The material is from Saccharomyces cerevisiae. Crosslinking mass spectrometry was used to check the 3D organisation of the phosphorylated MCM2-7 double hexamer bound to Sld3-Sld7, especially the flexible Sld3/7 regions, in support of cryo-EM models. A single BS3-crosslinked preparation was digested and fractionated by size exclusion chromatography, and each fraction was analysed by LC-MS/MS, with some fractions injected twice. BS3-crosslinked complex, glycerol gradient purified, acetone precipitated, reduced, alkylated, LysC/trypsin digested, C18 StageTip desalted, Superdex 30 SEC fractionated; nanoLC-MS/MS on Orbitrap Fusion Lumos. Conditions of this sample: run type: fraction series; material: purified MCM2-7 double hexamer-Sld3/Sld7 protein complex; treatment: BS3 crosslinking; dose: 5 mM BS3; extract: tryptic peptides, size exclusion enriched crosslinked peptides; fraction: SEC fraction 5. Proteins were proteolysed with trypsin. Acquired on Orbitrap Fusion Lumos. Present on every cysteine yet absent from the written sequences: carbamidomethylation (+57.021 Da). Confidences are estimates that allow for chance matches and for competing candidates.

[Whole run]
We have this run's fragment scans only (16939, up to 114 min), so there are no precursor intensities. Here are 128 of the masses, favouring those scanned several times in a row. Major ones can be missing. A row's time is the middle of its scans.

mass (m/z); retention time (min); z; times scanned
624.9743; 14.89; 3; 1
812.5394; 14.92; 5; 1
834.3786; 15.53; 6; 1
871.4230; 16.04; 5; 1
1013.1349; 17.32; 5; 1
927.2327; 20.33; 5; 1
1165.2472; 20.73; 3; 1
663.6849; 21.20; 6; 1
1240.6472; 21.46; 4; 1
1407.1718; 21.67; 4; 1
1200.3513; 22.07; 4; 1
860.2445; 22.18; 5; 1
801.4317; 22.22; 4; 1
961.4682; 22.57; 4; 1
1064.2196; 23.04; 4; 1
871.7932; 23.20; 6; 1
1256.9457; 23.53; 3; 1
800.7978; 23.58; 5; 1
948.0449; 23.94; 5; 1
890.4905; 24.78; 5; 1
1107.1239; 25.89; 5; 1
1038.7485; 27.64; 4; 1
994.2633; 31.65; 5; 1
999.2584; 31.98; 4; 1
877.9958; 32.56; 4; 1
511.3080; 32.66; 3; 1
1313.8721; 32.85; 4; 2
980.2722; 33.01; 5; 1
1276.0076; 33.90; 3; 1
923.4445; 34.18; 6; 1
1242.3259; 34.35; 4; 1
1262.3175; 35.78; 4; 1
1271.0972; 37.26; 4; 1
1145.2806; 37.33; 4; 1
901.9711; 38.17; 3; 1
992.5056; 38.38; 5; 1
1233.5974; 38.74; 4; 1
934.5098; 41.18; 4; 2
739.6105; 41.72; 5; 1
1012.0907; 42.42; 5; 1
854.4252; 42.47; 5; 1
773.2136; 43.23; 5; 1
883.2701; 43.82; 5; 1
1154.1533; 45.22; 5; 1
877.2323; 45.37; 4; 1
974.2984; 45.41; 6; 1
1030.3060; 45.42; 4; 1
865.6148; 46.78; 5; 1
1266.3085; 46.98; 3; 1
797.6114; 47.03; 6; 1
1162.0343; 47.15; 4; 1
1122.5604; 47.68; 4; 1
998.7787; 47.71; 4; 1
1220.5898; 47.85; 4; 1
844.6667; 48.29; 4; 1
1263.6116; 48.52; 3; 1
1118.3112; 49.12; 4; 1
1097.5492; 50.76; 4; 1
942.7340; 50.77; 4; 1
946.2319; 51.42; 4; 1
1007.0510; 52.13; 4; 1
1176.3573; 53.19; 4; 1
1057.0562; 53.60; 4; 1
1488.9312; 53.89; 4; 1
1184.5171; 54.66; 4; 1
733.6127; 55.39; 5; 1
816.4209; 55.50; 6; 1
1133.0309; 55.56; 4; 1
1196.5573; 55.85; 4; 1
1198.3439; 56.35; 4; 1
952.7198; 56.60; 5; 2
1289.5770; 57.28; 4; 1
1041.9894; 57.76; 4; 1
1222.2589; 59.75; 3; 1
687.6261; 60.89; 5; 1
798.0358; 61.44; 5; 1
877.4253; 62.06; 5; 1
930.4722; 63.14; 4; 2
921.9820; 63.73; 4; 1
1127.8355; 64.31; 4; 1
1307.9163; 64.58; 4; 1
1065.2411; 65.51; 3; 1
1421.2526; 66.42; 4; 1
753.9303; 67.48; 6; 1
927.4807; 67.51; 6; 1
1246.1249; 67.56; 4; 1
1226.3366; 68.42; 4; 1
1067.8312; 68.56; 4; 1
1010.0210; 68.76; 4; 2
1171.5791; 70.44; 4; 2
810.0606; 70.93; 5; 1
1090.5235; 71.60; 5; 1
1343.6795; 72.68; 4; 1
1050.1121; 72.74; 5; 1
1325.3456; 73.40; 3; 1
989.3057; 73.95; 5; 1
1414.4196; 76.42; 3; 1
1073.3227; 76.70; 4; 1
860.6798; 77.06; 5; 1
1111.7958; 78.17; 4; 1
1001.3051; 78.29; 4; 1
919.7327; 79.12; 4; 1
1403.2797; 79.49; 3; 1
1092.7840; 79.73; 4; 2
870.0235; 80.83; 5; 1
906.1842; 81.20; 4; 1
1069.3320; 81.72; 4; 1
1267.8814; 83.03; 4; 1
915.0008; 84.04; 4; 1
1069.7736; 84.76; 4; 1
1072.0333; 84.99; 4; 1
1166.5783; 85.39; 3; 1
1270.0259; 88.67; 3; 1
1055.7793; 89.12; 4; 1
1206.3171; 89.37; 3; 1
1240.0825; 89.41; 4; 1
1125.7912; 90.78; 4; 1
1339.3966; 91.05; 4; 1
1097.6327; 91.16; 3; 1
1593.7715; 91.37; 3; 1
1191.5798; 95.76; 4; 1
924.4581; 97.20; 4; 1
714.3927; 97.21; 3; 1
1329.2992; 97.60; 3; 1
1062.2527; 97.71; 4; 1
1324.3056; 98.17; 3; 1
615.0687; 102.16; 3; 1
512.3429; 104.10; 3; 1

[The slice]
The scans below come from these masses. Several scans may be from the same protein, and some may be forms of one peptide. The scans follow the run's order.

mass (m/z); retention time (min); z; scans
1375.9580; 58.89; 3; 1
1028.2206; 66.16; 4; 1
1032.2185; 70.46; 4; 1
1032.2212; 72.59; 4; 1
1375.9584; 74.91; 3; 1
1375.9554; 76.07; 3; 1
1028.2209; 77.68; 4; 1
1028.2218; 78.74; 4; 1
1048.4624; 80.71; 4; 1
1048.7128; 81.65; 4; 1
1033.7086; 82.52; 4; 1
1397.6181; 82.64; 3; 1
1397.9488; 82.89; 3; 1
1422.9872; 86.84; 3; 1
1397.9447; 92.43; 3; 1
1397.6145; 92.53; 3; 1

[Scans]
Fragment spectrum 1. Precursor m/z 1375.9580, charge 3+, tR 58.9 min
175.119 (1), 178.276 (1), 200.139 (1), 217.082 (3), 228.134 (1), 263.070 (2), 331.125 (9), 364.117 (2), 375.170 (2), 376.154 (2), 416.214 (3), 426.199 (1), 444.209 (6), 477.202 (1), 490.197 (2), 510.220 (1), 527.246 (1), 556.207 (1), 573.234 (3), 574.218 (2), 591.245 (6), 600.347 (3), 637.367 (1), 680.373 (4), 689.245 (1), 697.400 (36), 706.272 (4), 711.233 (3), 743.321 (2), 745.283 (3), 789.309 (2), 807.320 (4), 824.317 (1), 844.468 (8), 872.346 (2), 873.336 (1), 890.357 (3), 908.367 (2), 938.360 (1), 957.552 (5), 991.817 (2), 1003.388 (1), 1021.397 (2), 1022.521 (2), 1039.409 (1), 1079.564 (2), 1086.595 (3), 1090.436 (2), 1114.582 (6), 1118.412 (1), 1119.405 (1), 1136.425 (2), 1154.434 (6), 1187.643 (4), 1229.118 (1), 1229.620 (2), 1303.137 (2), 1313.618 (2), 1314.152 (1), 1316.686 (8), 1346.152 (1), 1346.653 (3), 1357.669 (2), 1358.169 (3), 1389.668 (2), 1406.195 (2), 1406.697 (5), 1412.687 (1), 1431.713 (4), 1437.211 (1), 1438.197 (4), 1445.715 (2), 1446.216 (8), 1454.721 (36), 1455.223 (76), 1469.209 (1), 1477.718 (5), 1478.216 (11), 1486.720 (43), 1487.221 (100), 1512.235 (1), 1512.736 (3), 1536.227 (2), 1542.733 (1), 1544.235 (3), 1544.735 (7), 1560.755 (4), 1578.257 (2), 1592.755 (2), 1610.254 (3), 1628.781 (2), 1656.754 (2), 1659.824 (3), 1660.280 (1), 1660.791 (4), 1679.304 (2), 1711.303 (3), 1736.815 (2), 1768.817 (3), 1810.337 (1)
Call: SENLM[Oxidation]DTTMDPPSSM[Oxidation]NDALREVVEDETELFPPNLTR
Confidence: very high
Source protein: DNA replication licensing factor MCM7 (MCM7, P38132)
Peak assignments: 175.119 (y1); 217.082 (b2); 331.125 (b3); 364.117 (int(M[Oxidation]DT)); 375.170 (int(NLM[Oxidation])); 376.154 (int(LM[Oxidation]D)); 416.214 (a4); 426.199 (b4-H2O); 444.209 (b4); 477.202 (int(LM[Oxidation]DT)); 490.197 (int(NLM[Oxidation]D)); 527.246 (b5-CH4SO); 573.234 (b5-H2O); 574.218 (b5-NH3); 591.245 (b5); 600.347 (y5); 680.373 (y6-NH3); 689.245 (b6-NH3); 697.400 (y6); 706.272 (b6); 743.321 (b7-CH4SO); 789.309 (b7-H2O); 807.320 (b7); 844.468 (y7); 890.357 (b8-H2O); 908.367 (b8); 957.552 (y8); 1021.397 (b9-H2O); 1022.521 (y17^2); 1039.409 (b9); 1086.595 (y9); 1090.436 (b10-CH4SO); 1114.582 (y19^2); 1136.425 (b10-H2O); 1154.434 (b10); 1187.643 (y10); 1229.118 (y21^2); 1229.620 (y21^2 13C); 1314.152 (y23-CH4SO^2); 1316.686 (y11); 1346.152 (y23^2); 1346.653 (y23^2 13C); 1357.669 (y24-CH4SO^2); 1358.169 (y24-CH4SO^2 13C); 1389.668 (y24^2); 1406.195 (y25-CH4SO^2); 1406.697 (y25-CH4SO^2 13C); 1431.713 (y12); 1438.197 (y25^2); 1454.721 (y26-CH4SO^2); 1455.223 (y26-CH4SO^2 13C); 1477.718 (y26-H2O^2); 1478.216 (y26-NH3^2); 1486.720 (y26^2); 1487.221 (y26^2 13C); 1512.235 (y27-CH4SO^2); 1512.736 (y27-CH4SO^2 13C); 1542.733 (y13-H2O); 1544.235 (y27^2); 1544.735 (y27^2 13C); 1560.755 (y13); 1659.824 (y14); 1660.280 (y29^2); 1660.791 (y29^2 13C)

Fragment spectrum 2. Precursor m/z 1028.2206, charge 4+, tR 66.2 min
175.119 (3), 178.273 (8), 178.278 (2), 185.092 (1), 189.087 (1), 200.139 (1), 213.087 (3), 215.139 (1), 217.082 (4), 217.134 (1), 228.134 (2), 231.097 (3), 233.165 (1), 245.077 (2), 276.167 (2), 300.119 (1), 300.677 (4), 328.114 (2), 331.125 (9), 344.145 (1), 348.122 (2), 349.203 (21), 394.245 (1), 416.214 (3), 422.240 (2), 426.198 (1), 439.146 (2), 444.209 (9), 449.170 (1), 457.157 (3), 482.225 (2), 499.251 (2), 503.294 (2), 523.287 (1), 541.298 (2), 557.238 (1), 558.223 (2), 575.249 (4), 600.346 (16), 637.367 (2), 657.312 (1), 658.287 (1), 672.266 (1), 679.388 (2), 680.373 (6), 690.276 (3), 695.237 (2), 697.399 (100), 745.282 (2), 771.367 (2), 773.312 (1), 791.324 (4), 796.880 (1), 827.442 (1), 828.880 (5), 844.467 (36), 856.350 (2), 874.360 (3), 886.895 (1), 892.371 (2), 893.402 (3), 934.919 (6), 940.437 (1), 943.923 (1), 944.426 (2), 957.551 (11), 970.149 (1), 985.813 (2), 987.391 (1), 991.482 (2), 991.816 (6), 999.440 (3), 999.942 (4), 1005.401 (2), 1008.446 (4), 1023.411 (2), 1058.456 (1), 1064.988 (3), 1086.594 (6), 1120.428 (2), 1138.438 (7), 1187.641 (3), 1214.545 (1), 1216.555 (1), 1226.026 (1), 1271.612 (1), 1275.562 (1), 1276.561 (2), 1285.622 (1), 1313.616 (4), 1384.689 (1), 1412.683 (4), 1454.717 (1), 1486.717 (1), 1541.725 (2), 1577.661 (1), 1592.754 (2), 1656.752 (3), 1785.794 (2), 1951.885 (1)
Compared with scan 1, this peptide measures about 16.00 Da lighter. Recurring here: that scan's y1, y5, y6, y7, y8, y9, y10 and y26^2. Moved by the same mass: that scan's b5 to 575.249, b6 to 690.276, b7 to 791.324, b8 to 892.371, b9 to 1023.411.
Call: SENLMDTTMDPPSSM[Oxidation]NDALREVVEDETELFPPNLTR
Confidence: very high
Source protein: DNA replication licensing factor MCM7 (MCM7, P38132)
Peak assignments: 175.119 (y1); 185.092 (int(PS)); 189.087 (a2); 200.139 (int(NL-CO)); 213.087 (int(DP)); 215.139 (int(LT)); 217.082 (b2); 228.134 (int(NL)); 231.097 (int(ET)); 245.077 (int(ED)); 276.167 (y2); 300.677 (y5^2); 331.125 (b3); 344.145 (int(VED)); 348.122 (int(MDT)); 349.203 (y6^2); 416.214 (a4); 422.240 (int(PPNL)); 426.198 (b4-H2O); 444.209 (b4); 449.170 (int(MDTT)); 503.294 (y4); 523.287 (int(PPNLT)); 557.238 (b5-H2O); 558.223 (b5-NH3); 575.249 (b5); 600.346 (y5); 672.266 (b6-H2O); 679.388 (y6-H2O); 680.373 (y6-NH3); 690.276 (b6); 697.399 (y6); 773.312 (b7-H2O); 791.324 (b7); 827.442 (y7-NH3); 844.467 (y7); 874.360 (b8-H2O); 892.371 (b8); 957.551 (y8); 991.482 (y26^3); 991.816 (y26^3 13C); 1005.401 (b9-H2O); 1023.411 (b9); 1086.594 (y9); 1120.428 (b10-H2O); 1138.438 (b10); 1187.641 (y10); 1226.026 (b22^2); 1275.562 (b23^2); 1454.717 (y26-CH4SO^2); 1486.717 (y26^2)

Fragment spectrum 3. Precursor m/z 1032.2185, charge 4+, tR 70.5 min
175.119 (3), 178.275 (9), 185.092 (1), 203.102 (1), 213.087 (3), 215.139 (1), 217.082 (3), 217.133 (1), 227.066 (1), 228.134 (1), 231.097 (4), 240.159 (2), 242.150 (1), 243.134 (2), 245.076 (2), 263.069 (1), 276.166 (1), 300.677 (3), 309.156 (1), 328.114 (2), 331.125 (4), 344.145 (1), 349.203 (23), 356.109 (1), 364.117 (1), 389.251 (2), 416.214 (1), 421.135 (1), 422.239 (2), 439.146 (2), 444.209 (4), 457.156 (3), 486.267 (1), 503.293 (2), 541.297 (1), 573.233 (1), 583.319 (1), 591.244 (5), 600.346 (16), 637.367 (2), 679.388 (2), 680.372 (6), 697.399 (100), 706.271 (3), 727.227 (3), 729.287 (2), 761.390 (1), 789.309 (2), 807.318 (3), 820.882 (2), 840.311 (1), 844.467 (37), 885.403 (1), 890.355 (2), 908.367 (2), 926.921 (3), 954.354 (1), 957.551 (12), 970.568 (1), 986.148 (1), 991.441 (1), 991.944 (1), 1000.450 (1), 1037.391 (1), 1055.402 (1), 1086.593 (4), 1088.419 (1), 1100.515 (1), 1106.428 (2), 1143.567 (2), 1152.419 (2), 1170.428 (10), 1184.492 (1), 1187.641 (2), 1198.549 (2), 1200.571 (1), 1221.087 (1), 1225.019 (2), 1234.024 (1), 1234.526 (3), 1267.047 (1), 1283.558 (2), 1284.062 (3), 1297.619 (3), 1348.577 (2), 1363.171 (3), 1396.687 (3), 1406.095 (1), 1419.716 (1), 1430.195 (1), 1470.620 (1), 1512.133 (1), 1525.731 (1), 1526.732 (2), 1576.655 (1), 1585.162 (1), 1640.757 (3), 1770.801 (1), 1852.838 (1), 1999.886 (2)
The same neutral mass as scan 1, at another charge, but 12 min later. A modification may sit on another residue here, which would move the fragments between the two sites. Recurring here: that scan's b8, y1, y5, y6, y7, y8, y9 and y10.
Call: SENLM[Oxidation]DTTM[Oxidation]DPPSSMNDALREVVEDETELFPPNLTR
Confidence: very high
Source protein: DNA replication licensing factor MCM7 (MCM7, P38132)
Peak assignments: 175.119 (y1); 185.092 (int(PS)); 203.102 (int(TT)); 213.087 (int(DP)); 215.139 (int(LT)); 217.082 (b2); 227.066 (int(ED-H2O)); 228.134 (int(NL)); 231.097 (int(ET)); 243.134 (int(EL)); 245.076 (int(ED)); 263.069 (int(M[Oxidation]D)); 276.166 (y2); 300.677 (y5^2); 309.156 (int(PPN)); 331.125 (b3); 344.145 (int(VED)); 349.203 (y6^2); 364.117 (int(M[Oxidation]DT)); 389.251 (y3); 416.214 (a4); 422.239 (int(PPNL)); 444.209 (b4); 486.267 (y4-NH3); 503.293 (y4); 573.233 (b5-H2O); 583.319 (y5-NH3); 591.244 (b5); 600.346 (y5); 679.388 (y6-H2O); 680.372 (y6-NH3); 697.399 (y6); 706.271 (b6); 789.309 (b7-H2O); 807.318 (b7); 844.467 (y7); 890.355 (b8-H2O); 908.367 (b8); 957.551 (y8); 986.148 (y26^3); 1037.391 (b9-H2O); 1055.402 (b9); 1086.593 (y9); 1106.428 (b10-CH4SO); 1152.419 (b10-H2O); 1170.428 (b10); 1184.492 (b21^2); 1187.641 (y10); 1225.019 (b22-H2O^2); 1234.024 (b22^2); 1234.526 (b22^2 13C); 1283.558 (b23^2); 1284.062 (b23^2 13C); 1430.195 (y25^2); 1512.133 (b27-NH3^2); 1576.655 (b28-NH3^2); 1585.162 (b28^2)

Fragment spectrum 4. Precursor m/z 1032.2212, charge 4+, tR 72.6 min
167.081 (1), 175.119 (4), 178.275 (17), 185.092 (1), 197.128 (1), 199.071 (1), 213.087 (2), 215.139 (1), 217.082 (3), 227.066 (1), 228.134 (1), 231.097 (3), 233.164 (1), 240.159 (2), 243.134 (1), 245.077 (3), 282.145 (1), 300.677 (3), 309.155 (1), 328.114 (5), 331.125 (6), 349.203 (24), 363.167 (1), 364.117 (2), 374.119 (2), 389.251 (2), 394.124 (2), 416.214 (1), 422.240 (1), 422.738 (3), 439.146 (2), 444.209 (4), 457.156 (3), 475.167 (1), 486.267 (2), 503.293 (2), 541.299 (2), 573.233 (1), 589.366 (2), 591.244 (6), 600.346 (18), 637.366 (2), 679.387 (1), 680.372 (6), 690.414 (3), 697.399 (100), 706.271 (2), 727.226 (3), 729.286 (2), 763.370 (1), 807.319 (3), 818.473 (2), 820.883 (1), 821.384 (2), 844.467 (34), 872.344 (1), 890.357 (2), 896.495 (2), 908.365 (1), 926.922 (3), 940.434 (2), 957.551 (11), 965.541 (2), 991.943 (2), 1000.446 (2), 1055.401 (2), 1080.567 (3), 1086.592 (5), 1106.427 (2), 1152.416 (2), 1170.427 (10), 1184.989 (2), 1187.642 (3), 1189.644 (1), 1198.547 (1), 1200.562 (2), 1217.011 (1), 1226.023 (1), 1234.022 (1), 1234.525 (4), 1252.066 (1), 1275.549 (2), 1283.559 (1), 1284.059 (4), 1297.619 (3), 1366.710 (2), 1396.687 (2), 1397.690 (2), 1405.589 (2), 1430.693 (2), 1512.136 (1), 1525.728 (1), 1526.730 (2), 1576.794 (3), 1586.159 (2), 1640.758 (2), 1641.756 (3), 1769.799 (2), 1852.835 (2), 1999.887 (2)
Same neutral mass as scan 1, at another charge, but 14 min later. A modification may sit on another residue here, which would move the fragments between the two sites. The peaks in common include that scan's b8, y1, y5, y6, y7, y8, y9 and y10.
Call: SENLM[Oxidation]DTTM[Oxidation]DPPSSMNDALREVVEDETELFPPNLTR
Confidence: very high
Source protein: DNA replication licensing factor MCM7 (MCM7, P38132)
Peak assignments: 167.081 (int(PS-H2O)); 175.119 (y1); 185.092 (int(PS)); 197.128 (int(LT-H2O)); 199.071 (b2-H2O); 213.087 (int(DP)); 215.139 (int(LT)); 217.082 (b2); 227.066 (int(ED-H2O)); 228.134 (int(NL)); 231.097 (int(ET)); 243.134 (int(EL)); 245.077 (int(ED)); 282.145 (int(PPS)); 300.677 (y5^2); 309.155 (int(PPN)); 331.125 (b3); 349.203 (y6^2); 364.117 (int(M[Oxidation]DT)); 374.119 (int(EDE)); 389.251 (y3); 416.214 (a4); 422.240 (int(PPNL)); 422.738 (y7^2); 444.209 (b4); 475.167 (int(EDET)); 486.267 (y4-NH3); 503.293 (y4); 573.233 (b5-H2O); 591.244 (b5); 600.346 (y5); 679.387 (y6-H2O); 680.372 (y6-NH3); 697.399 (y6); 706.271 (b6); 807.319 (b7); 844.467 (y7); 890.357 (b8-H2O); 908.365 (b8); 957.551 (y8); 1055.401 (b9); 1086.592 (y9); 1106.427 (b10-CH4SO); 1152.416 (b10-H2O); 1170.427 (b10); 1187.642 (y10); 1234.022 (b22^2); 1234.525 (b22^2 13C); 1283.559 (b23^2); 1284.059 (b23^2 13C); 1405.589 (b25^2); 1512.136 (b27-NH3^2)

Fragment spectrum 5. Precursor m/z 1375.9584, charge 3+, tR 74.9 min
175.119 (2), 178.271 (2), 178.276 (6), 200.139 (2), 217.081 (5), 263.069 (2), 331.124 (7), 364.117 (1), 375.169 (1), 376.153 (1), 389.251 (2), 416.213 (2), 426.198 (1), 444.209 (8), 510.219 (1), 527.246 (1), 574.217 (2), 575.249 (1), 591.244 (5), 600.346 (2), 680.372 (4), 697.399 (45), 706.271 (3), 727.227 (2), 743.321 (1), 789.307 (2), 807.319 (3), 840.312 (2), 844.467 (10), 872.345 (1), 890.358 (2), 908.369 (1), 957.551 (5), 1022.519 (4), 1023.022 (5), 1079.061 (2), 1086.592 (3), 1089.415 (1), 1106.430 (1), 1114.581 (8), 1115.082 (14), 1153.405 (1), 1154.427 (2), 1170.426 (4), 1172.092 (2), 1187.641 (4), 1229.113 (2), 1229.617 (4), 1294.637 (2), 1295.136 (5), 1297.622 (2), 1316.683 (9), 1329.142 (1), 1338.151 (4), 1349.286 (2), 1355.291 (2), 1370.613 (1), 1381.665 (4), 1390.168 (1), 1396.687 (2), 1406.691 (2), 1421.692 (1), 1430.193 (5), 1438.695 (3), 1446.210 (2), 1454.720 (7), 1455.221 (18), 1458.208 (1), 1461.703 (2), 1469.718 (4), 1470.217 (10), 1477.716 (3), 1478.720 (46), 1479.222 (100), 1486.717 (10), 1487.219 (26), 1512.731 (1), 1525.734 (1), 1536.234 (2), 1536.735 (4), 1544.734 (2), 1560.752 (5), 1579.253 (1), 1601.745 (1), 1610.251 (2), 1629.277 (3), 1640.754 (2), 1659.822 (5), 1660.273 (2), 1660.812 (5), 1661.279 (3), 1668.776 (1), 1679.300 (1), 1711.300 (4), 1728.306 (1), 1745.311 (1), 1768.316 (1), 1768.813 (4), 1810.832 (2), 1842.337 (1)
Same precursor as scan 1, but 16 min later. A modification may sit on another residue here, which would move the fragments between the two sites. Shared peaks include that scan's y10, y11, y13, y14, y17^2, y19^2, y21^2 and y29^2.
Call: SENLM[Oxidation]DTTM[Oxidation]DPPSSMNDALREVVEDETELFPPNLTR
Confidence: very high
Source protein: DNA replication licensing factor MCM7 (MCM7, P38132)
Peak assignments: 175.119 (y1); 217.081 (b2); 263.069 (int(M[Oxidation]D)); 331.124 (b3); 364.117 (int(M[Oxidation]DT)); 375.169 (int(NLM[Oxidation])); 376.153 (int(LM[Oxidation]D)); 389.251 (y3); 416.213 (a4); 426.198 (b4-H2O); 444.209 (b4); 527.246 (b5-CH4SO); 574.217 (b5-NH3); 591.244 (b5); 600.346 (y5); 680.372 (y6-NH3); 697.399 (y6); 706.271 (b6); 743.321 (b7-CH4SO); 789.307 (b7-H2O); 807.319 (b7); 844.467 (y7); 890.358 (b8-H2O); 908.369 (b8); 957.551 (y8); 1022.519 (y17^2); 1023.022 (y17^2 13C); 1079.061 (y18^2); 1086.592 (y9); 1106.430 (b10-CH4SO); 1114.581 (y19^2); 1115.082 (y19^2 13C); 1153.405 (b10-NH3); 1170.426 (b10); 1172.092 (y20^2); 1187.641 (y10); 1229.113 (y21^2); 1229.617 (y21^2 13C); 1294.637 (y22^2); 1295.136 (y22^2 13C); 1316.683 (y11); 1329.142 (y23-H2O^2); 1338.151 (y23^2); 1381.665 (y24^2); 1421.692 (y25-NH3^2); 1430.193 (y25^2); 1469.718 (y26-H2O^2); 1470.217 (y26-NH3^2); 1478.720 (y26^2); 1479.222 (y26^2 13C); 1536.234 (y27^2); 1536.735 (y27^2 13C); 1560.752 (y13); 1659.822 (y14); 1660.273 (y29^2); 1660.812 (y14 13C); 1768.316 (y31^2); 1768.813 (y31^2 13C)

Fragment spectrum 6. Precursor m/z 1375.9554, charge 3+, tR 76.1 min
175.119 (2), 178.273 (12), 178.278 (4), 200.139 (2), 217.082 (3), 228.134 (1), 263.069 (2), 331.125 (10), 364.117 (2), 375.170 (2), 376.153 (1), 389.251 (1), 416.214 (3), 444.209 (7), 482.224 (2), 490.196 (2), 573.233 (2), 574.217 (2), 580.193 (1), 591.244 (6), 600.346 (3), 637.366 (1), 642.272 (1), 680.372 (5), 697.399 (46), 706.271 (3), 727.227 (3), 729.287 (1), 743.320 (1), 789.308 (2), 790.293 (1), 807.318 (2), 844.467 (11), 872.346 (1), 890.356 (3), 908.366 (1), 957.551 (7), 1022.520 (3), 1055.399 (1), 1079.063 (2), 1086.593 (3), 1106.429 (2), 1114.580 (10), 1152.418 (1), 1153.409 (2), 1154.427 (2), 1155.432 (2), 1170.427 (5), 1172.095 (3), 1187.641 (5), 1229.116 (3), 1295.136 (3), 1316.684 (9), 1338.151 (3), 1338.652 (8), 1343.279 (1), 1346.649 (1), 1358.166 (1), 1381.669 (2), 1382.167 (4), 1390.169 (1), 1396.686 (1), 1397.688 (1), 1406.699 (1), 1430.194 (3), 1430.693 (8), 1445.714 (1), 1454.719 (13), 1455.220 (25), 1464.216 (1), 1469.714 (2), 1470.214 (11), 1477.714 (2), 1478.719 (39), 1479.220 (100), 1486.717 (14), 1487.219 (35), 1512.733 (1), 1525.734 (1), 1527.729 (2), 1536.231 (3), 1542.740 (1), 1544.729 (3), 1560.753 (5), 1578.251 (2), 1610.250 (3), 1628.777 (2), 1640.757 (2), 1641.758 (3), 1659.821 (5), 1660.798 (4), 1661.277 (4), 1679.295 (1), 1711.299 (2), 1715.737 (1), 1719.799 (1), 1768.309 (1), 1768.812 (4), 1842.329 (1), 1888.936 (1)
Same neutral mass as scan 3, at another charge, but 6 min later. Recurring here: that scan's y3, y5, y6, y7, y8, y9, y10 and y25^2.
Call: SENLM[Oxidation]DTTM[Oxidation]DPPSSMNDALREVVEDETELFPPNLTR
Confidence: very high
Source protein: DNA replication licensing factor MCM7 (MCM7, P38132)
Peak assignments: 175.119 (y1); 200.139 (int(NL-CO)); 217.082 (b2); 228.134 (int(NL)); 263.069 (int(M[Oxidation]D)); 331.125 (b3); 364.117 (int(M[Oxidation]DT)); 375.170 (int(NLM[Oxidation])); 376.153 (int(LM[Oxidation]D)); 389.251 (y3); 416.214 (a4); 444.209 (b4); 490.196 (int(NLM[Oxidation]D)); 573.233 (b5-H2O); 574.217 (b5-NH3); 591.244 (b5); 600.346 (y5); 642.272 (b6-CH4SO); 680.372 (y6-NH3); 697.399 (y6); 706.271 (b6); 743.320 (b7-CH4SO); 789.308 (b7-H2O); 790.293 (b7-NH3); 807.318 (b7); 844.467 (y7); 890.356 (b8-H2O); 908.366 (b8); 957.551 (y8); 1022.520 (y17^2); 1055.399 (b9); 1079.063 (y18^2); 1086.593 (y9); 1106.429 (b10-CH4SO); 1114.580 (y19^2); 1152.418 (b10-H2O); 1153.409 (b10-NH3); 1170.427 (b10); 1172.095 (y20^2); 1187.641 (y10); 1229.116 (y21^2); 1316.684 (y11); 1338.151 (y23^2); 1338.652 (y23^2 13C); 1381.669 (y24^2); 1382.167 (y24^2 13C); 1430.194 (y25^2); 1430.693 (y25^2 13C); 1469.714 (y26-H2O^2); 1470.214 (y26-NH3^2); 1478.719 (y26^2); 1479.220 (y26^2 13C); 1527.729 (y27-NH3^2); 1536.231 (y27^2); 1542.740 (y13-H2O); 1560.753 (y13); 1659.821 (y14); 1768.309 (y31^2); 1768.812 (y31^2 13C)

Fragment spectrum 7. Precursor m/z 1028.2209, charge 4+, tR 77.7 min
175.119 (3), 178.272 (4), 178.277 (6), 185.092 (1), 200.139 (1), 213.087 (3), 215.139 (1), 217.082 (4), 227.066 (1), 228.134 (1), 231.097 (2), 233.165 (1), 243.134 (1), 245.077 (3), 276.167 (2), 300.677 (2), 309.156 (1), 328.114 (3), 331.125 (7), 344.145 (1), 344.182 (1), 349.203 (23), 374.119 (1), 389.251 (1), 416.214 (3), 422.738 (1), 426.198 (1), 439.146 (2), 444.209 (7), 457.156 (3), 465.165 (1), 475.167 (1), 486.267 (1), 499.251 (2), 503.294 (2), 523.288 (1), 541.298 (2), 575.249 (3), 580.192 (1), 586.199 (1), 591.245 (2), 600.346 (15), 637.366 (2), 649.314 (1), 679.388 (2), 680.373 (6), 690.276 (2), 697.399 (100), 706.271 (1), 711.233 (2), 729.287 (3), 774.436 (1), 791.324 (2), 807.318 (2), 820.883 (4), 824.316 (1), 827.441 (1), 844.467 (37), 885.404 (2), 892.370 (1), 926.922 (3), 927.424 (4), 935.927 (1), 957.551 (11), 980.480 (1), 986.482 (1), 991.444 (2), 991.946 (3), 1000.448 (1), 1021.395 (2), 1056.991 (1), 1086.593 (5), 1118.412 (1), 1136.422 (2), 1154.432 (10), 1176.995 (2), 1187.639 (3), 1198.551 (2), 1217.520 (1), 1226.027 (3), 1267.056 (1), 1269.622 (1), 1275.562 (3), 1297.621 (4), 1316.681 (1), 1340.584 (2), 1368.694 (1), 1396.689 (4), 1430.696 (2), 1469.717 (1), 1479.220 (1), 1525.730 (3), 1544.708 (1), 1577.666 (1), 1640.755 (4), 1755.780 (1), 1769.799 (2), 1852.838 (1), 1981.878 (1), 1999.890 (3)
Same precursor as scan 2, but 12 min later. A modification may sit on another residue here, which would move the fragments between the two sites. Shared peaks include scan 2's y5, y5^2, y6, y6^2, y7, y8, y9 and y10.
Call: SENLMDTTM[Oxidation]DPPSSMNDALREVVEDETELFPPNLTR
Confidence: moderate
Other candidates: SENLM[Oxidation]DTTMDPPSSMNDALREVVEDETELFPPNLTR (very low)
The fragments leave the site open.
Source protein: DNA replication licensing factor MCM7 (MCM7, P38132)
Peak assignments, assuming the first: 175.119 (y1); 185.092 (int(PS)); 200.139 (int(NL-CO)); 213.087 (int(DP)); 215.139 (int(LT)); 217.082 (b2); 227.066 (int(ED-H2O)); 228.134 (int(NL)); 231.097 (int(ET)); 243.134 (int(EL)); 245.077 (int(ED)); 276.167 (y2); 300.677 (y5^2); 309.156 (int(PPN)); 331.125 (b3); 344.145 (int(VED)); 344.182 (int(TEL)); 349.203 (y6^2); 374.119 (int(EDE)); 389.251 (y3); 416.214 (a4); 422.738 (y7^2); 426.198 (b4-H2O); 444.209 (b4); 465.165 (int(DTTM[Oxidation])); 475.167 (int(EDET)); 486.267 (y4-NH3); 503.294 (y4); 523.288 (int(PPNLT)); 575.249 (b5); 600.346 (y5); 679.388 (y6-H2O); 680.373 (y6-NH3); 690.276 (b6); 697.399 (y6); 791.324 (b7); 827.441 (y7-NH3); 844.467 (y7); 892.370 (b8); 957.551 (y8); 1021.395 (b9-H2O); 1086.593 (y9); 1136.422 (b10-H2O); 1154.432 (b10); 1187.639 (y10); 1217.520 (b22-NH3^2); 1226.027 (b22^2); 1267.056 (b23-NH3^2); 1275.562 (b23^2); 1316.681 (y11); 1469.717 (y26-H2O^2); 1755.780 (b31^2)

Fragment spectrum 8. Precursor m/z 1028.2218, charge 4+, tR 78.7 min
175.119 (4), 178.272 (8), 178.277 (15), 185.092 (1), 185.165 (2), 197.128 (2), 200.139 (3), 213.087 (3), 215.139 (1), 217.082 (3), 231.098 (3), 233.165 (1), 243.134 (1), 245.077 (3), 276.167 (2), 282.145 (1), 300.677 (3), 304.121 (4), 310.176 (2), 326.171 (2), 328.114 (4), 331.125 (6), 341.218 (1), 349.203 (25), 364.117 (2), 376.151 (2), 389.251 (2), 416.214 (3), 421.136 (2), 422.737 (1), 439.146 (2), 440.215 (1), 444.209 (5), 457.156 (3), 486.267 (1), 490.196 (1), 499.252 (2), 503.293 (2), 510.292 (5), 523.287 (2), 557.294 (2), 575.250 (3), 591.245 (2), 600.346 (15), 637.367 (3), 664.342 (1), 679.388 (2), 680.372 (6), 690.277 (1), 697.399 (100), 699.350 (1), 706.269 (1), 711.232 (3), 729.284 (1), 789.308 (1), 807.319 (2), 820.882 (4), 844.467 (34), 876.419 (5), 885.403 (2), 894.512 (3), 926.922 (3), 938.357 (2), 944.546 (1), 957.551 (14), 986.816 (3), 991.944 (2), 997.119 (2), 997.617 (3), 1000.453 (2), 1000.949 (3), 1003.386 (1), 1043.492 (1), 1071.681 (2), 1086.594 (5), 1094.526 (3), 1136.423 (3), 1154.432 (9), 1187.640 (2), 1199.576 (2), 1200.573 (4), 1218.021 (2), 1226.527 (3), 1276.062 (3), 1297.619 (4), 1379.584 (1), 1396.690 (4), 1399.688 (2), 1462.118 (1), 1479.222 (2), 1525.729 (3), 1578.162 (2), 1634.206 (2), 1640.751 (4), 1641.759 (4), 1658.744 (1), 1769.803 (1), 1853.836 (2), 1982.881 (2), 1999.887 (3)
The same precursor as scan 2, but 13 min later. A modification may sit on another residue here, which would move the fragments between the two sites. Recurring here: that scan's y5, y5^2, y6, y6^2, y7, y8, y9 and y10.
Call: SENLM[Oxidation]DTTMDPPSSMNDALREVVEDETELFPPNLTR
Confidence: high
Source protein: DNA replication licensing factor MCM7 (MCM7, P38132)
Peak assignments: 175.119 (y1); 185.092 (int(PS)); 197.128 (int(LT-H2O)); 213.087 (int(DP)); 215.139 (int(LT)); 217.082 (b2); 231.098 (int(ET)); 243.134 (int(EL)); 245.077 (int(ED)); 276.167 (y2); 282.145 (int(PPS)); 300.677 (y5^2); 331.125 (b3); 349.203 (y6^2); 364.117 (int(M[Oxidation]DT)); 376.151 (int(LM[Oxidation]D)); 389.251 (y3); 416.214 (a4); 422.737 (y7^2); 444.209 (b4); 486.267 (y4-NH3); 490.196 (int(NLM[Oxidation]D)); 503.293 (y4); 523.287 (int(PPNLT)); 591.245 (b5); 600.346 (y5); 679.388 (y6-H2O); 680.372 (y6-NH3); 697.399 (y6); 706.269 (b6); 789.308 (b7-H2O); 807.319 (b7); 844.467 (y7); 957.551 (y8); 1086.594 (y9); 1136.423 (b10-H2O); 1154.432 (b10); 1187.640 (y10); 1462.118 (b26^2)

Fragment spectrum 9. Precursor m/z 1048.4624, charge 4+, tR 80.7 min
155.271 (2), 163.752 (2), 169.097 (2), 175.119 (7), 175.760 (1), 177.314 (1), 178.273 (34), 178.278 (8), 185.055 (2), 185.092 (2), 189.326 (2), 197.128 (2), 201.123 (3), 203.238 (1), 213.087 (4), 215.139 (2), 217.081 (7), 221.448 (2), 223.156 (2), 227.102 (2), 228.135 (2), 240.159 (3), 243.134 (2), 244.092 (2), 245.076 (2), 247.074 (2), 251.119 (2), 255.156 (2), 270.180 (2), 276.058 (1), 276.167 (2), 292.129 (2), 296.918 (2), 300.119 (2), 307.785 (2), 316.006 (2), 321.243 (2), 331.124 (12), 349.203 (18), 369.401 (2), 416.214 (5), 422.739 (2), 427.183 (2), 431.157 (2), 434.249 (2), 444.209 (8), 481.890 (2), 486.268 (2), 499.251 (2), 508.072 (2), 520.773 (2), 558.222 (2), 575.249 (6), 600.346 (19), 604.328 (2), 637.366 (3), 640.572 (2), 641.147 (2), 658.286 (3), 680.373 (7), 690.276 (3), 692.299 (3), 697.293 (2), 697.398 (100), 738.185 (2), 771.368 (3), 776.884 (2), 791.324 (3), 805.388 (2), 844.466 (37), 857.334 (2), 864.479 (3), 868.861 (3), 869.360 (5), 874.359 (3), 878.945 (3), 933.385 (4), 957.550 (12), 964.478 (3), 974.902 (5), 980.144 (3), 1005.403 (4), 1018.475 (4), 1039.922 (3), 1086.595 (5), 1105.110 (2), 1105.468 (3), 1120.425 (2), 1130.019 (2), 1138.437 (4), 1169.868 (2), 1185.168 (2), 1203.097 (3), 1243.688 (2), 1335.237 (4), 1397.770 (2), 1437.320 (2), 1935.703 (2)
Call: SENLMDTTMDPPSS[Phospho]M[Oxidation]NDALREVVEDETELFPPNLTR via the M+1 peak
Confidence: low
Other candidates: SENLMDTTMDPPS[Phospho]SM[Oxidation]NDALREVVEDETELFPPNLTR via the M+1 peak (very low); SENLMDTTMDPPSSM[Oxidation]NDALREVVEDET[Phospho]ELFPPNLTR via the M+1 peak (very low)
The fragments leave the site open.
Source protein: DNA replication licensing factor MCM7 (MCM7, P38132), if the peptide is right
Peak assignments, assuming the first: 175.119 (y1); 185.092 (int(PS)); 197.128 (int(LT-H2O)); 213.087 (int(DP)); 215.139 (int(LT)); 217.081 (b2); 228.135 (int(NL)); 243.134 (int(EL)); 244.092 (int(EN)); 245.076 (int(ED)); 247.074 (int(MD)); 276.167 (y2); 331.124 (b3); 349.203 (y6^2); 416.214 (a4); 422.739 (y7^2); 427.183 (b4-NH3); 444.209 (b4); 486.268 (y4-NH3); 558.222 (b5-NH3); 575.249 (b5); 600.346 (y5); 680.373 (y6-NH3); 690.276 (b6); 697.398 (y6); 791.324 (b7); 844.466 (y7); 874.359 (b8-H2O); 957.550 (y8); 1005.403 (b9-H2O); 1086.595 (y9); 1120.425 (b10-H2O); 1138.437 (b10)

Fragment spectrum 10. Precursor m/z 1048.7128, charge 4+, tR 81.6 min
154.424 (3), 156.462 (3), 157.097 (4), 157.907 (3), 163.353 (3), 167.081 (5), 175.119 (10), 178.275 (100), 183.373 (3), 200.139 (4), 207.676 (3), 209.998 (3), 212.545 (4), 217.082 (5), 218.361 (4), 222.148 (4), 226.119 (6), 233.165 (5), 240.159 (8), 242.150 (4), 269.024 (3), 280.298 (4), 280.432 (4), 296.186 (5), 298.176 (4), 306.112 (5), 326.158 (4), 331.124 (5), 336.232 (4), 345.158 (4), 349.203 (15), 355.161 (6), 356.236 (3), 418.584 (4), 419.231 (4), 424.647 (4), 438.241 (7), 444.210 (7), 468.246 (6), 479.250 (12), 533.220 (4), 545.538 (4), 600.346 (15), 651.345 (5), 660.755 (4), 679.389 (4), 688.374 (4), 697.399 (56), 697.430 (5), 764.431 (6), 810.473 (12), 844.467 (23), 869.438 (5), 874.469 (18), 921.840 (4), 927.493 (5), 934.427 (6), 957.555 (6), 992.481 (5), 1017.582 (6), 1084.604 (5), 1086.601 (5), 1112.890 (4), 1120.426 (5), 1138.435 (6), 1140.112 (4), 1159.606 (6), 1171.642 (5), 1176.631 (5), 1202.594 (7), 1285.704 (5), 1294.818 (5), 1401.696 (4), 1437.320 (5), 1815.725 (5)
Call: SENLMDTTMDPPSS[Phospho]M[Oxidation]NDALREVVEDETELFPPNLTR via the M+2 peak
Confidence: very low
Other candidates: SENLMDTTMDPPS[Phospho]SM[Oxidation]NDALREVVEDETELFPPNLTR via the M+2 peak (very low); SENLMDTTMDPPSSM[Oxidation]NDALREVVEDET[Phospho]ELFPPNLTR via the M+2 peak (very low)
The fragments leave the site open.
Source protein: DNA replication licensing factor MCM7 (MCM7, P38132), if the peptide is right
Peak assignments, assuming the first: 175.119 (y1); 217.082 (b2); 331.124 (b3); 349.203 (y6^2); 444.210 (b4); 600.346 (y5); 679.389 (y6-H2O); 697.399 (y6); 844.467 (y7); 957.555 (y8); 1086.601 (y9); 1120.426 (b10-H2O); 1138.435 (b10)

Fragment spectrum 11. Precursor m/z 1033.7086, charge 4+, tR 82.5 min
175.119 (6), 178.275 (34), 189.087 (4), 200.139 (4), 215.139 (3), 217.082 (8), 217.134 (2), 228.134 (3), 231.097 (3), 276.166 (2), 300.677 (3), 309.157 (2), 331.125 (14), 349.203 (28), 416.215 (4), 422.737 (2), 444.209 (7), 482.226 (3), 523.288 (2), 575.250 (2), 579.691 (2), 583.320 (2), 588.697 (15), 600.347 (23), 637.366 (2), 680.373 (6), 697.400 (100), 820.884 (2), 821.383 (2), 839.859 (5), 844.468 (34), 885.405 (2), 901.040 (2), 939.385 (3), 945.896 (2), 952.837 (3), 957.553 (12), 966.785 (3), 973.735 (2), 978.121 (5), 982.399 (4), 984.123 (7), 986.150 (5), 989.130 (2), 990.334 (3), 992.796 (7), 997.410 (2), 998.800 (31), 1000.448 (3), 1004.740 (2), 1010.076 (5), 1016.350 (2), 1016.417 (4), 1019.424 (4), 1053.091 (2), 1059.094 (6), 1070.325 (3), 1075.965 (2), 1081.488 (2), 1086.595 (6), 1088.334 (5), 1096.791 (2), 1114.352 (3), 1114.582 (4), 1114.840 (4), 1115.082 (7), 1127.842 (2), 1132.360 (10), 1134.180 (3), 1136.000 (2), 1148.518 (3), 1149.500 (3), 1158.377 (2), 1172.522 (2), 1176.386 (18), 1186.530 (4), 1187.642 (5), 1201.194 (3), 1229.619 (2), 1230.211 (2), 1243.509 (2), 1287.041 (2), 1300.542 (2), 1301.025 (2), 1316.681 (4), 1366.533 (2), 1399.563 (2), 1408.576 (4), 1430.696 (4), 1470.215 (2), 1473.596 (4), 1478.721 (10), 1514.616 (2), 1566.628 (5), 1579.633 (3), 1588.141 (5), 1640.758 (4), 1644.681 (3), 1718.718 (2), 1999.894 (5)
Call: SENLMDTTMDPPSSMNDALREVVEDETELFPPNLTR, carrying a calcium ion in place of two protons (+37.947 Da) at an undetermined site
Confidence: low
Source protein: DNA replication licensing factor MCM7 (MCM7, P38132), if the peptide is right
Peak assignments: 175.119 (y1); 189.087 (a2); 200.139 (int(NL-CO)); 215.139 (int(LT)); 217.082 (b2); 228.134 (int(NL)); 231.097 (int(ET)); 276.166 (y2); 300.677 (y5^2); 309.157 (int(PPN)); 331.125 (b3); 349.203 (y6^2); 416.215 (a4); 422.737 (y7^2); 444.209 (b4); 523.288 (int(PPNLT)); 575.250 (b5); 583.320 (y5-NH3); 600.347 (y5); 680.373 (y6-NH3); 697.400 (y6); 844.468 (y7); 957.553 (y8); 986.150 (y26^3); 1086.595 (y9); 1114.582 (y19^2); 1115.082 (y19^2 13C); 1158.377 (b10-H2O); 1176.386 (b10); 1186.530 (y31^3); 1187.642 (y10); 1230.211 (y32^3); 1316.681 (y11); 1399.563 (b25-H2O^2); 1408.576 (b25^2); 1470.215 (y26-NH3^2); 1478.721 (y26^2); 1514.616 (b27-H2O^2); 1579.633 (b28-NH3^2); 1588.141 (b28^2); 1644.681 (b29^2)

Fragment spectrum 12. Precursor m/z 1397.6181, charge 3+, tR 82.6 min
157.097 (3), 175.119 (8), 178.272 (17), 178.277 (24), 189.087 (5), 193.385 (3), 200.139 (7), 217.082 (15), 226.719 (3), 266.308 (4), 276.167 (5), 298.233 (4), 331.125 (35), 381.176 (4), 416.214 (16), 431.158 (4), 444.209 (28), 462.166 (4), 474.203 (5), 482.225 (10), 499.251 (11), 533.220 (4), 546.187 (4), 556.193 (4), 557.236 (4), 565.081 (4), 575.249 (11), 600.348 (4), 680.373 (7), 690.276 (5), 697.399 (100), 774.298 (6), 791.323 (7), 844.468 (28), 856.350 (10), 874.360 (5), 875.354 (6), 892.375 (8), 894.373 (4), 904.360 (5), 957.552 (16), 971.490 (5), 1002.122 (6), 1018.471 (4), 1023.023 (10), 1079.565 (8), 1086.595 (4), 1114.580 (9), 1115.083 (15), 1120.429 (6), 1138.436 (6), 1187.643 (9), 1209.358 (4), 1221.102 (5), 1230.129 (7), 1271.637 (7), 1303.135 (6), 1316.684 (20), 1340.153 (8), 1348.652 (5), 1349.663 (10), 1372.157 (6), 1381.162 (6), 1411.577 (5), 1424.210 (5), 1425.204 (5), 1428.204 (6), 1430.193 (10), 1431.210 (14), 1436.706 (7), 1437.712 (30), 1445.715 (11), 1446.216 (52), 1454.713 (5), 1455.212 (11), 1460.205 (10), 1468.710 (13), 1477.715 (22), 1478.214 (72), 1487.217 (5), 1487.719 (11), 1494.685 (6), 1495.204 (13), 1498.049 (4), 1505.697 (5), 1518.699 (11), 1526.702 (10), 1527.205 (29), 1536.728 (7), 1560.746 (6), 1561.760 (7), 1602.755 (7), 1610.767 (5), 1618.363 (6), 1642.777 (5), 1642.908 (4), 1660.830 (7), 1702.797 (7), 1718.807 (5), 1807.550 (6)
Call: SENLMDTTMDPPS[Phospho]SM[Oxidation]NDALREVVEDETELFPPNLTR via the M+1 peak
Confidence: low
Other candidates: SENLMDTTMDPPSS[Phospho]M[Oxidation]NDALREVVEDETELFPPNLTR via the M+1 peak (low); SENLMDTTMDPPS[Phospho]SM[Oxidation]N[Deamidated]DALREVVEDETELFPPNLTR (very low)
Source protein: DNA replication licensing factor MCM7 (MCM7, P38132)
Peak assignments, assuming the first: 175.119 (y1); 189.087 (a2); 217.082 (b2); 276.167 (y2); 331.125 (b3); 416.214 (a4); 444.209 (b4); 474.203 (int(NLMD)); 557.236 (b5-H2O); 575.249 (b5); 600.348 (y5); 680.373 (y6-NH3); 690.276 (b6); 697.399 (y6); 774.298 (b7-NH3); 791.323 (b7); 844.468 (y7); 874.360 (b8-H2O); 892.375 (b8); 957.552 (y8); 1086.595 (y9); 1114.580 (y19^2); 1115.083 (y19^2 13C); 1120.429 (b10-H2O); 1138.436 (b10); 1187.643 (y10); 1316.684 (y11); 1477.715 (y26-H3PO4^2); 1478.214 (y26-H3PO4^2 13C); 1526.702 (y26^2); 1527.205 (y26^2 13C); 1560.746 (y13); 1561.760 (y13 13C)

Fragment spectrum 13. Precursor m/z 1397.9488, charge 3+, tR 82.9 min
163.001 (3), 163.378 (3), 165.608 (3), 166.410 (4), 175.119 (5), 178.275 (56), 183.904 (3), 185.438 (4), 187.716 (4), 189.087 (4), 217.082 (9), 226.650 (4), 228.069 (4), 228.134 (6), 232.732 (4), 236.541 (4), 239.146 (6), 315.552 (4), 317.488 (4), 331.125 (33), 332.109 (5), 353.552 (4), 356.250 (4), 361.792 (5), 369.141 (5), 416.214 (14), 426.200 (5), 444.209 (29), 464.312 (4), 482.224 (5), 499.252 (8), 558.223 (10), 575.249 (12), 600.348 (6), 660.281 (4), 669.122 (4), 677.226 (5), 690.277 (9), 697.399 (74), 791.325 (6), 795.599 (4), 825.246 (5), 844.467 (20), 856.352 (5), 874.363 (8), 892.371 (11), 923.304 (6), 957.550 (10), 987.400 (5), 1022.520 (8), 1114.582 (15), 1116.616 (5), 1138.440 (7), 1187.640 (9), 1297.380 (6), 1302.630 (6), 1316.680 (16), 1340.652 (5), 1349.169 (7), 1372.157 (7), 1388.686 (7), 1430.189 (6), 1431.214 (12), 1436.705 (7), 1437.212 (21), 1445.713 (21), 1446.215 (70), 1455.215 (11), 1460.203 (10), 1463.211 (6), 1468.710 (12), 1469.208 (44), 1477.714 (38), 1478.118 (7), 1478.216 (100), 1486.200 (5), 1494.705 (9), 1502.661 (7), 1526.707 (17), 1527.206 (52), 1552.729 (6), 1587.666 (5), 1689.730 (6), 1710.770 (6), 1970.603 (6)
Call: SENLMDTTMDPPSS[Phospho]M[Oxidation]NDALREVVEDETELFPPNLTR via the M+2 peak
Confidence: low
Other candidates: SENLMDTTMDPPS[Phospho]SM[Oxidation]NDALREVVEDETELFPPNLTR via the M+2 peak (low)
The fragments leave the site open.
Source protein: DNA replication licensing factor MCM7 (MCM7, P38132)
Peak assignments, assuming the first: 175.119 (y1); 189.087 (a2); 217.082 (b2); 331.125 (b3); 416.214 (a4); 426.200 (b4-H2O); 444.209 (b4); 558.223 (b5-NH3); 575.249 (b5); 600.348 (y5); 690.277 (b6); 697.399 (y6); 791.325 (b7); 844.467 (y7); 874.363 (b8-H2O); 892.371 (b8); 957.550 (y8); 1022.520 (y17^2); 1114.582 (y19^2); 1138.440 (b10); 1187.640 (y10); 1302.630 (y22^2); 1316.680 (y11); 1477.714 (y26-H3PO4^2); 1478.216 (y26-H3PO4^2 13C); 1494.705 (y26-CH4SO^2); 1526.707 (y26^2); 1527.206 (y26^2 13C)

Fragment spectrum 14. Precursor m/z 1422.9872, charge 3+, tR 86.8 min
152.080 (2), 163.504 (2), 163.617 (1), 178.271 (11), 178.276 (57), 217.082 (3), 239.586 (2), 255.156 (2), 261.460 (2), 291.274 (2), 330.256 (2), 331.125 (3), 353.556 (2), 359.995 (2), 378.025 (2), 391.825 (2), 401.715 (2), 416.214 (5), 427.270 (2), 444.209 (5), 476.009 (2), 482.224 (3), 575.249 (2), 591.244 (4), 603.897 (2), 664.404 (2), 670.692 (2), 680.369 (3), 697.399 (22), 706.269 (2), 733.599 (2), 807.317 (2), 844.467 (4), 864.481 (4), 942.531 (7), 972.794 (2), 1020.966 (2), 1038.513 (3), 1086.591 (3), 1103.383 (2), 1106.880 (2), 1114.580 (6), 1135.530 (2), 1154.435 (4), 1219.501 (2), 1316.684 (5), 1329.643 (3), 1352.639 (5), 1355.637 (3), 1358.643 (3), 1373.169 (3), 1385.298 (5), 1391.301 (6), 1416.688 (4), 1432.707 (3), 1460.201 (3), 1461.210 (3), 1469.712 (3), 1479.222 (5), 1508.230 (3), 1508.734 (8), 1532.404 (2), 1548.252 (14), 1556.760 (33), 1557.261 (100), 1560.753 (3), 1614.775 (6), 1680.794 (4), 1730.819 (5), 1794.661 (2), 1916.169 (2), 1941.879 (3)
Call: SENLM[Oxidation]DTTMDPPSSMN[Deamidated]DALREVVEDETELFPPNLTRR
Confidence: very low
Other candidates: SENLM[Oxidation]DTTMDPPSSMNDALREVVEDETELFPPN[Deamidated]LTRR (very low)
The fragments leave the site open.
Source protein: DNA replication licensing factor MCM7 (MCM7, P38132), if the peptide is right
Peak assignments, assuming the first: 217.082 (b2); 331.125 (b3); 416.214 (a4); 444.209 (b4); 591.244 (b5); 706.269 (b6); 807.317 (b7); 1154.435 (b10); 1373.169 (y23^2); 1416.688 (y24^2); 1460.201 (y25^2); 1508.734 (y26^2); 1548.252 (y27-H2O^2); 1557.261 (y27^2); 1614.775 (y28^2); 1730.819 (y30^2)

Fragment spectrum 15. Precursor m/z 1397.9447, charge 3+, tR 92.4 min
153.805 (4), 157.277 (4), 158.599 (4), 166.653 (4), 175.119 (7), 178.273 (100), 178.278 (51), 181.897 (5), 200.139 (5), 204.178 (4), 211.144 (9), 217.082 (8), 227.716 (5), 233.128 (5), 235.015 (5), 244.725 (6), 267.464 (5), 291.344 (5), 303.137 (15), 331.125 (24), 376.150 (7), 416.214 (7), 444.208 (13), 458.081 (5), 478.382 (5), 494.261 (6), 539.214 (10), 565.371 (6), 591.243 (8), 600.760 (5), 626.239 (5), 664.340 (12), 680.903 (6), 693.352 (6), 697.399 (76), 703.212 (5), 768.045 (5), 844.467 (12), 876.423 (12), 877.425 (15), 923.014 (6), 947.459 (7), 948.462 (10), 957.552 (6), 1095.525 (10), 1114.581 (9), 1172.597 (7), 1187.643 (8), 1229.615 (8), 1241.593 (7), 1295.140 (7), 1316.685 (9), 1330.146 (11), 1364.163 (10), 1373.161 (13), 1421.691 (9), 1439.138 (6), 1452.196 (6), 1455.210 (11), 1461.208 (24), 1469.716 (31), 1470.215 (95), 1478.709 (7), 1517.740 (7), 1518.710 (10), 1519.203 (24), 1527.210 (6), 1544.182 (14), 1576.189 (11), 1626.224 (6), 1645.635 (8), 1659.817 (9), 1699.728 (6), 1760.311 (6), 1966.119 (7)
Call: SENLM[Oxidation]DTTMDPPS[Phospho]SMN[Deamidated]DALREVVEDETELFPPNLTR via the M+1 peak
Confidence: high
Source protein: DNA replication licensing factor MCM7 (MCM7, P38132)
Peak assignments: 175.119 (y1); 217.082 (b2); 331.125 (b3); 416.214 (a4); 444.208 (b4); 591.243 (b5); 697.399 (y6); 844.467 (y7); 957.552 (y8); 1114.581 (y19^2); 1187.643 (y10); 1229.615 (y21^2); 1295.140 (y22^2); 1316.685 (y11); 1373.161 (y24-H3PO4^2); 1421.691 (y25-H3PO4^2); 1470.215 (y26-H3PO4^2); 1519.203 (y26^2); 1659.817 (y14)

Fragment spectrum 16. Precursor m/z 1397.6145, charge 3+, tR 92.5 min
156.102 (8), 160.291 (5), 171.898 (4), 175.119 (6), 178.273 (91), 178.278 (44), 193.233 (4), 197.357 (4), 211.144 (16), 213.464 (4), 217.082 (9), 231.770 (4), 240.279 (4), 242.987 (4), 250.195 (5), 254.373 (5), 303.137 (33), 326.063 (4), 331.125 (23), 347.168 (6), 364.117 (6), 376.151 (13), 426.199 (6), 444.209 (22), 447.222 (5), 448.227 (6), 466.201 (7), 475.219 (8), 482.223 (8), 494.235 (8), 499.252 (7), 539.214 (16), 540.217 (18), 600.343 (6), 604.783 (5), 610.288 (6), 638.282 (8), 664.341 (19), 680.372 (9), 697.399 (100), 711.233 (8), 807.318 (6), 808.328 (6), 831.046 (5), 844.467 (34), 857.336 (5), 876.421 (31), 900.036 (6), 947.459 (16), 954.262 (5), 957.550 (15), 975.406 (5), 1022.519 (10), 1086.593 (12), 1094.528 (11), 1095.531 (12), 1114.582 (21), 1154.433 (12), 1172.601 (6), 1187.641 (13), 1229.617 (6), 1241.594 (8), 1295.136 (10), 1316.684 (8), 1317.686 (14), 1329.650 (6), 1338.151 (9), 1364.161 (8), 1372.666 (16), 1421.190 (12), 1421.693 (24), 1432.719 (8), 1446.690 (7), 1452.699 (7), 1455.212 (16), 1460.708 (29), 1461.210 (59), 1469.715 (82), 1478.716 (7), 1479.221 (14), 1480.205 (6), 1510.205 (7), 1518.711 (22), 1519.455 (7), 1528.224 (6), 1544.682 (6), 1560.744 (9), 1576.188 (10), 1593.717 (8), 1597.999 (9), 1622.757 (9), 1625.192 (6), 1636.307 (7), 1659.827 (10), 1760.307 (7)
Call: SENLM[Oxidation]DTTMDPPS[Phospho]SMNDALREVVEDETELFPPNLTR via the M+1 peak
Confidence: moderate
Other candidates: SENLMDTTM[Oxidation]DPPS[Phospho]SMNDALREVVEDETELFPPNLTR via the M+1 peak (very low); SENLM[Oxidation]DTTMDPPSS[Phospho]MNDALREVVEDETELFPPNLTR via the M+1 peak (very low)
The fragments leave the site open.
Source protein: DNA replication licensing factor MCM7 (MCM7, P38132)
Peak assignments, assuming the first: 175.119 (y1); 217.082 (b2); 331.125 (b3); 364.117 (int(M[Oxidation]DT)); 376.151 (int(LM[Oxidation]D)); 426.199 (b4-H2O); 444.209 (b4); 600.343 (y5); 680.372 (y6-NH3); 697.399 (y6); 807.318 (b7); 808.328 (b7 13C); 844.467 (y7); 957.550 (y8); 975.406 (b9-CH4SO); 1022.519 (y17^2); 1086.593 (y9); 1114.582 (y19^2); 1154.433 (b10); 1187.641 (y10); 1316.684 (y11); 1317.686 (y11 13C); 1329.650 (y23-NH3^2); 1338.151 (y23^2); 1372.666 (y24-H3PO4^2); 1421.190 (y25-H3PO4^2); 1421.693 (y25-H3PO4^2 13C); 1469.715 (y26-H3PO4^2); 1518.711 (y26^2); 1560.744 (y13); 1659.827 (y14)

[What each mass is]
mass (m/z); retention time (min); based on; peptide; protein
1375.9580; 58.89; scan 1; SENLM[Oxidation]DTTMDPPSSM[Oxidation]NDALREVVEDETELFPPNLTR; MCM7
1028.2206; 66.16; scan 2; SENLMDTTMDPPSSM[Oxidation]NDALREVVEDETELFPPNLTR; MCM7
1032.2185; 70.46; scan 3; SENLM[Oxidation]DTTM[Oxidation]DPPSSMNDALREVVEDETELFPPNLTR; MCM7
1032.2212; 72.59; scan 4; SENLM[Oxidation]DTTM[Oxidation]DPPSSMNDALREVVEDETELFPPNLTR; MCM7
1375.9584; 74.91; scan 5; SENLM[Oxidation]DTTM[Oxidation]DPPSSMNDALREVVEDETELFPPNLTR; MCM7
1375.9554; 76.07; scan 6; SENLM[Oxidation]DTTM[Oxidation]DPPSSMNDALREVVEDETELFPPNLTR; MCM7
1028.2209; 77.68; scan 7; SENLMDTTM[Oxidation]DPPSSMNDALREVVEDETELFPPNLTR (site uncertain); MCM7
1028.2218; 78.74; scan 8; SENLM[Oxidation]DTTMDPPSSMNDALREVVEDETELFPPNLTR; MCM7
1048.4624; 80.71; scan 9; SENLMDTTMDPPSS[Phospho]M[Oxidation]NDALREVVEDETELFPPNLTR via the M+1 peak (only a guess); MCM7, if the peptide is right
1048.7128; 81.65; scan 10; SENLMDTTMDPPSS[Phospho]M[Oxidation]NDALREVVEDETELFPPNLTR via the M+2 peak (only a guess); MCM7, if the peptide is right
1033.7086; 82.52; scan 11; SENLMDTTMDPPSSMNDALREVVEDETELFPPNLTR + a calcium ion in place of two protons (+37.947 Da) (site open) (only a guess); MCM7, if the peptide is right
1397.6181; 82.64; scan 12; SENLMDTTMDPPS[Phospho]SM[Oxidation]NDALREVVEDETELFPPNLTR via the M+1 peak (modification uncertain); MCM7
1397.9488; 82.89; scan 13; SENLMDTTMDPPSS[Phospho]M[Oxidation]NDALREVVEDETELFPPNLTR via the M+2 peak (site uncertain); MCM7
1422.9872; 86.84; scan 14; SENLM[Oxidation]DTTMDPPSSMN[Deamidated]DALREVVEDETELFPPNLTRR (only a guess); MCM7, if the peptide is right
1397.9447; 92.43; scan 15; SENLM[Oxidation]DTTMDPPS[Phospho]SMN[Deamidated]DALREVVEDETELFPPNLTR via the M+1 peak; MCM7
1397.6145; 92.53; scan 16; SENLM[Oxidation]DTTMDPPS[Phospho]SMNDALREVVEDETELFPPNLTR via the M+1 peak (site uncertain); MCM7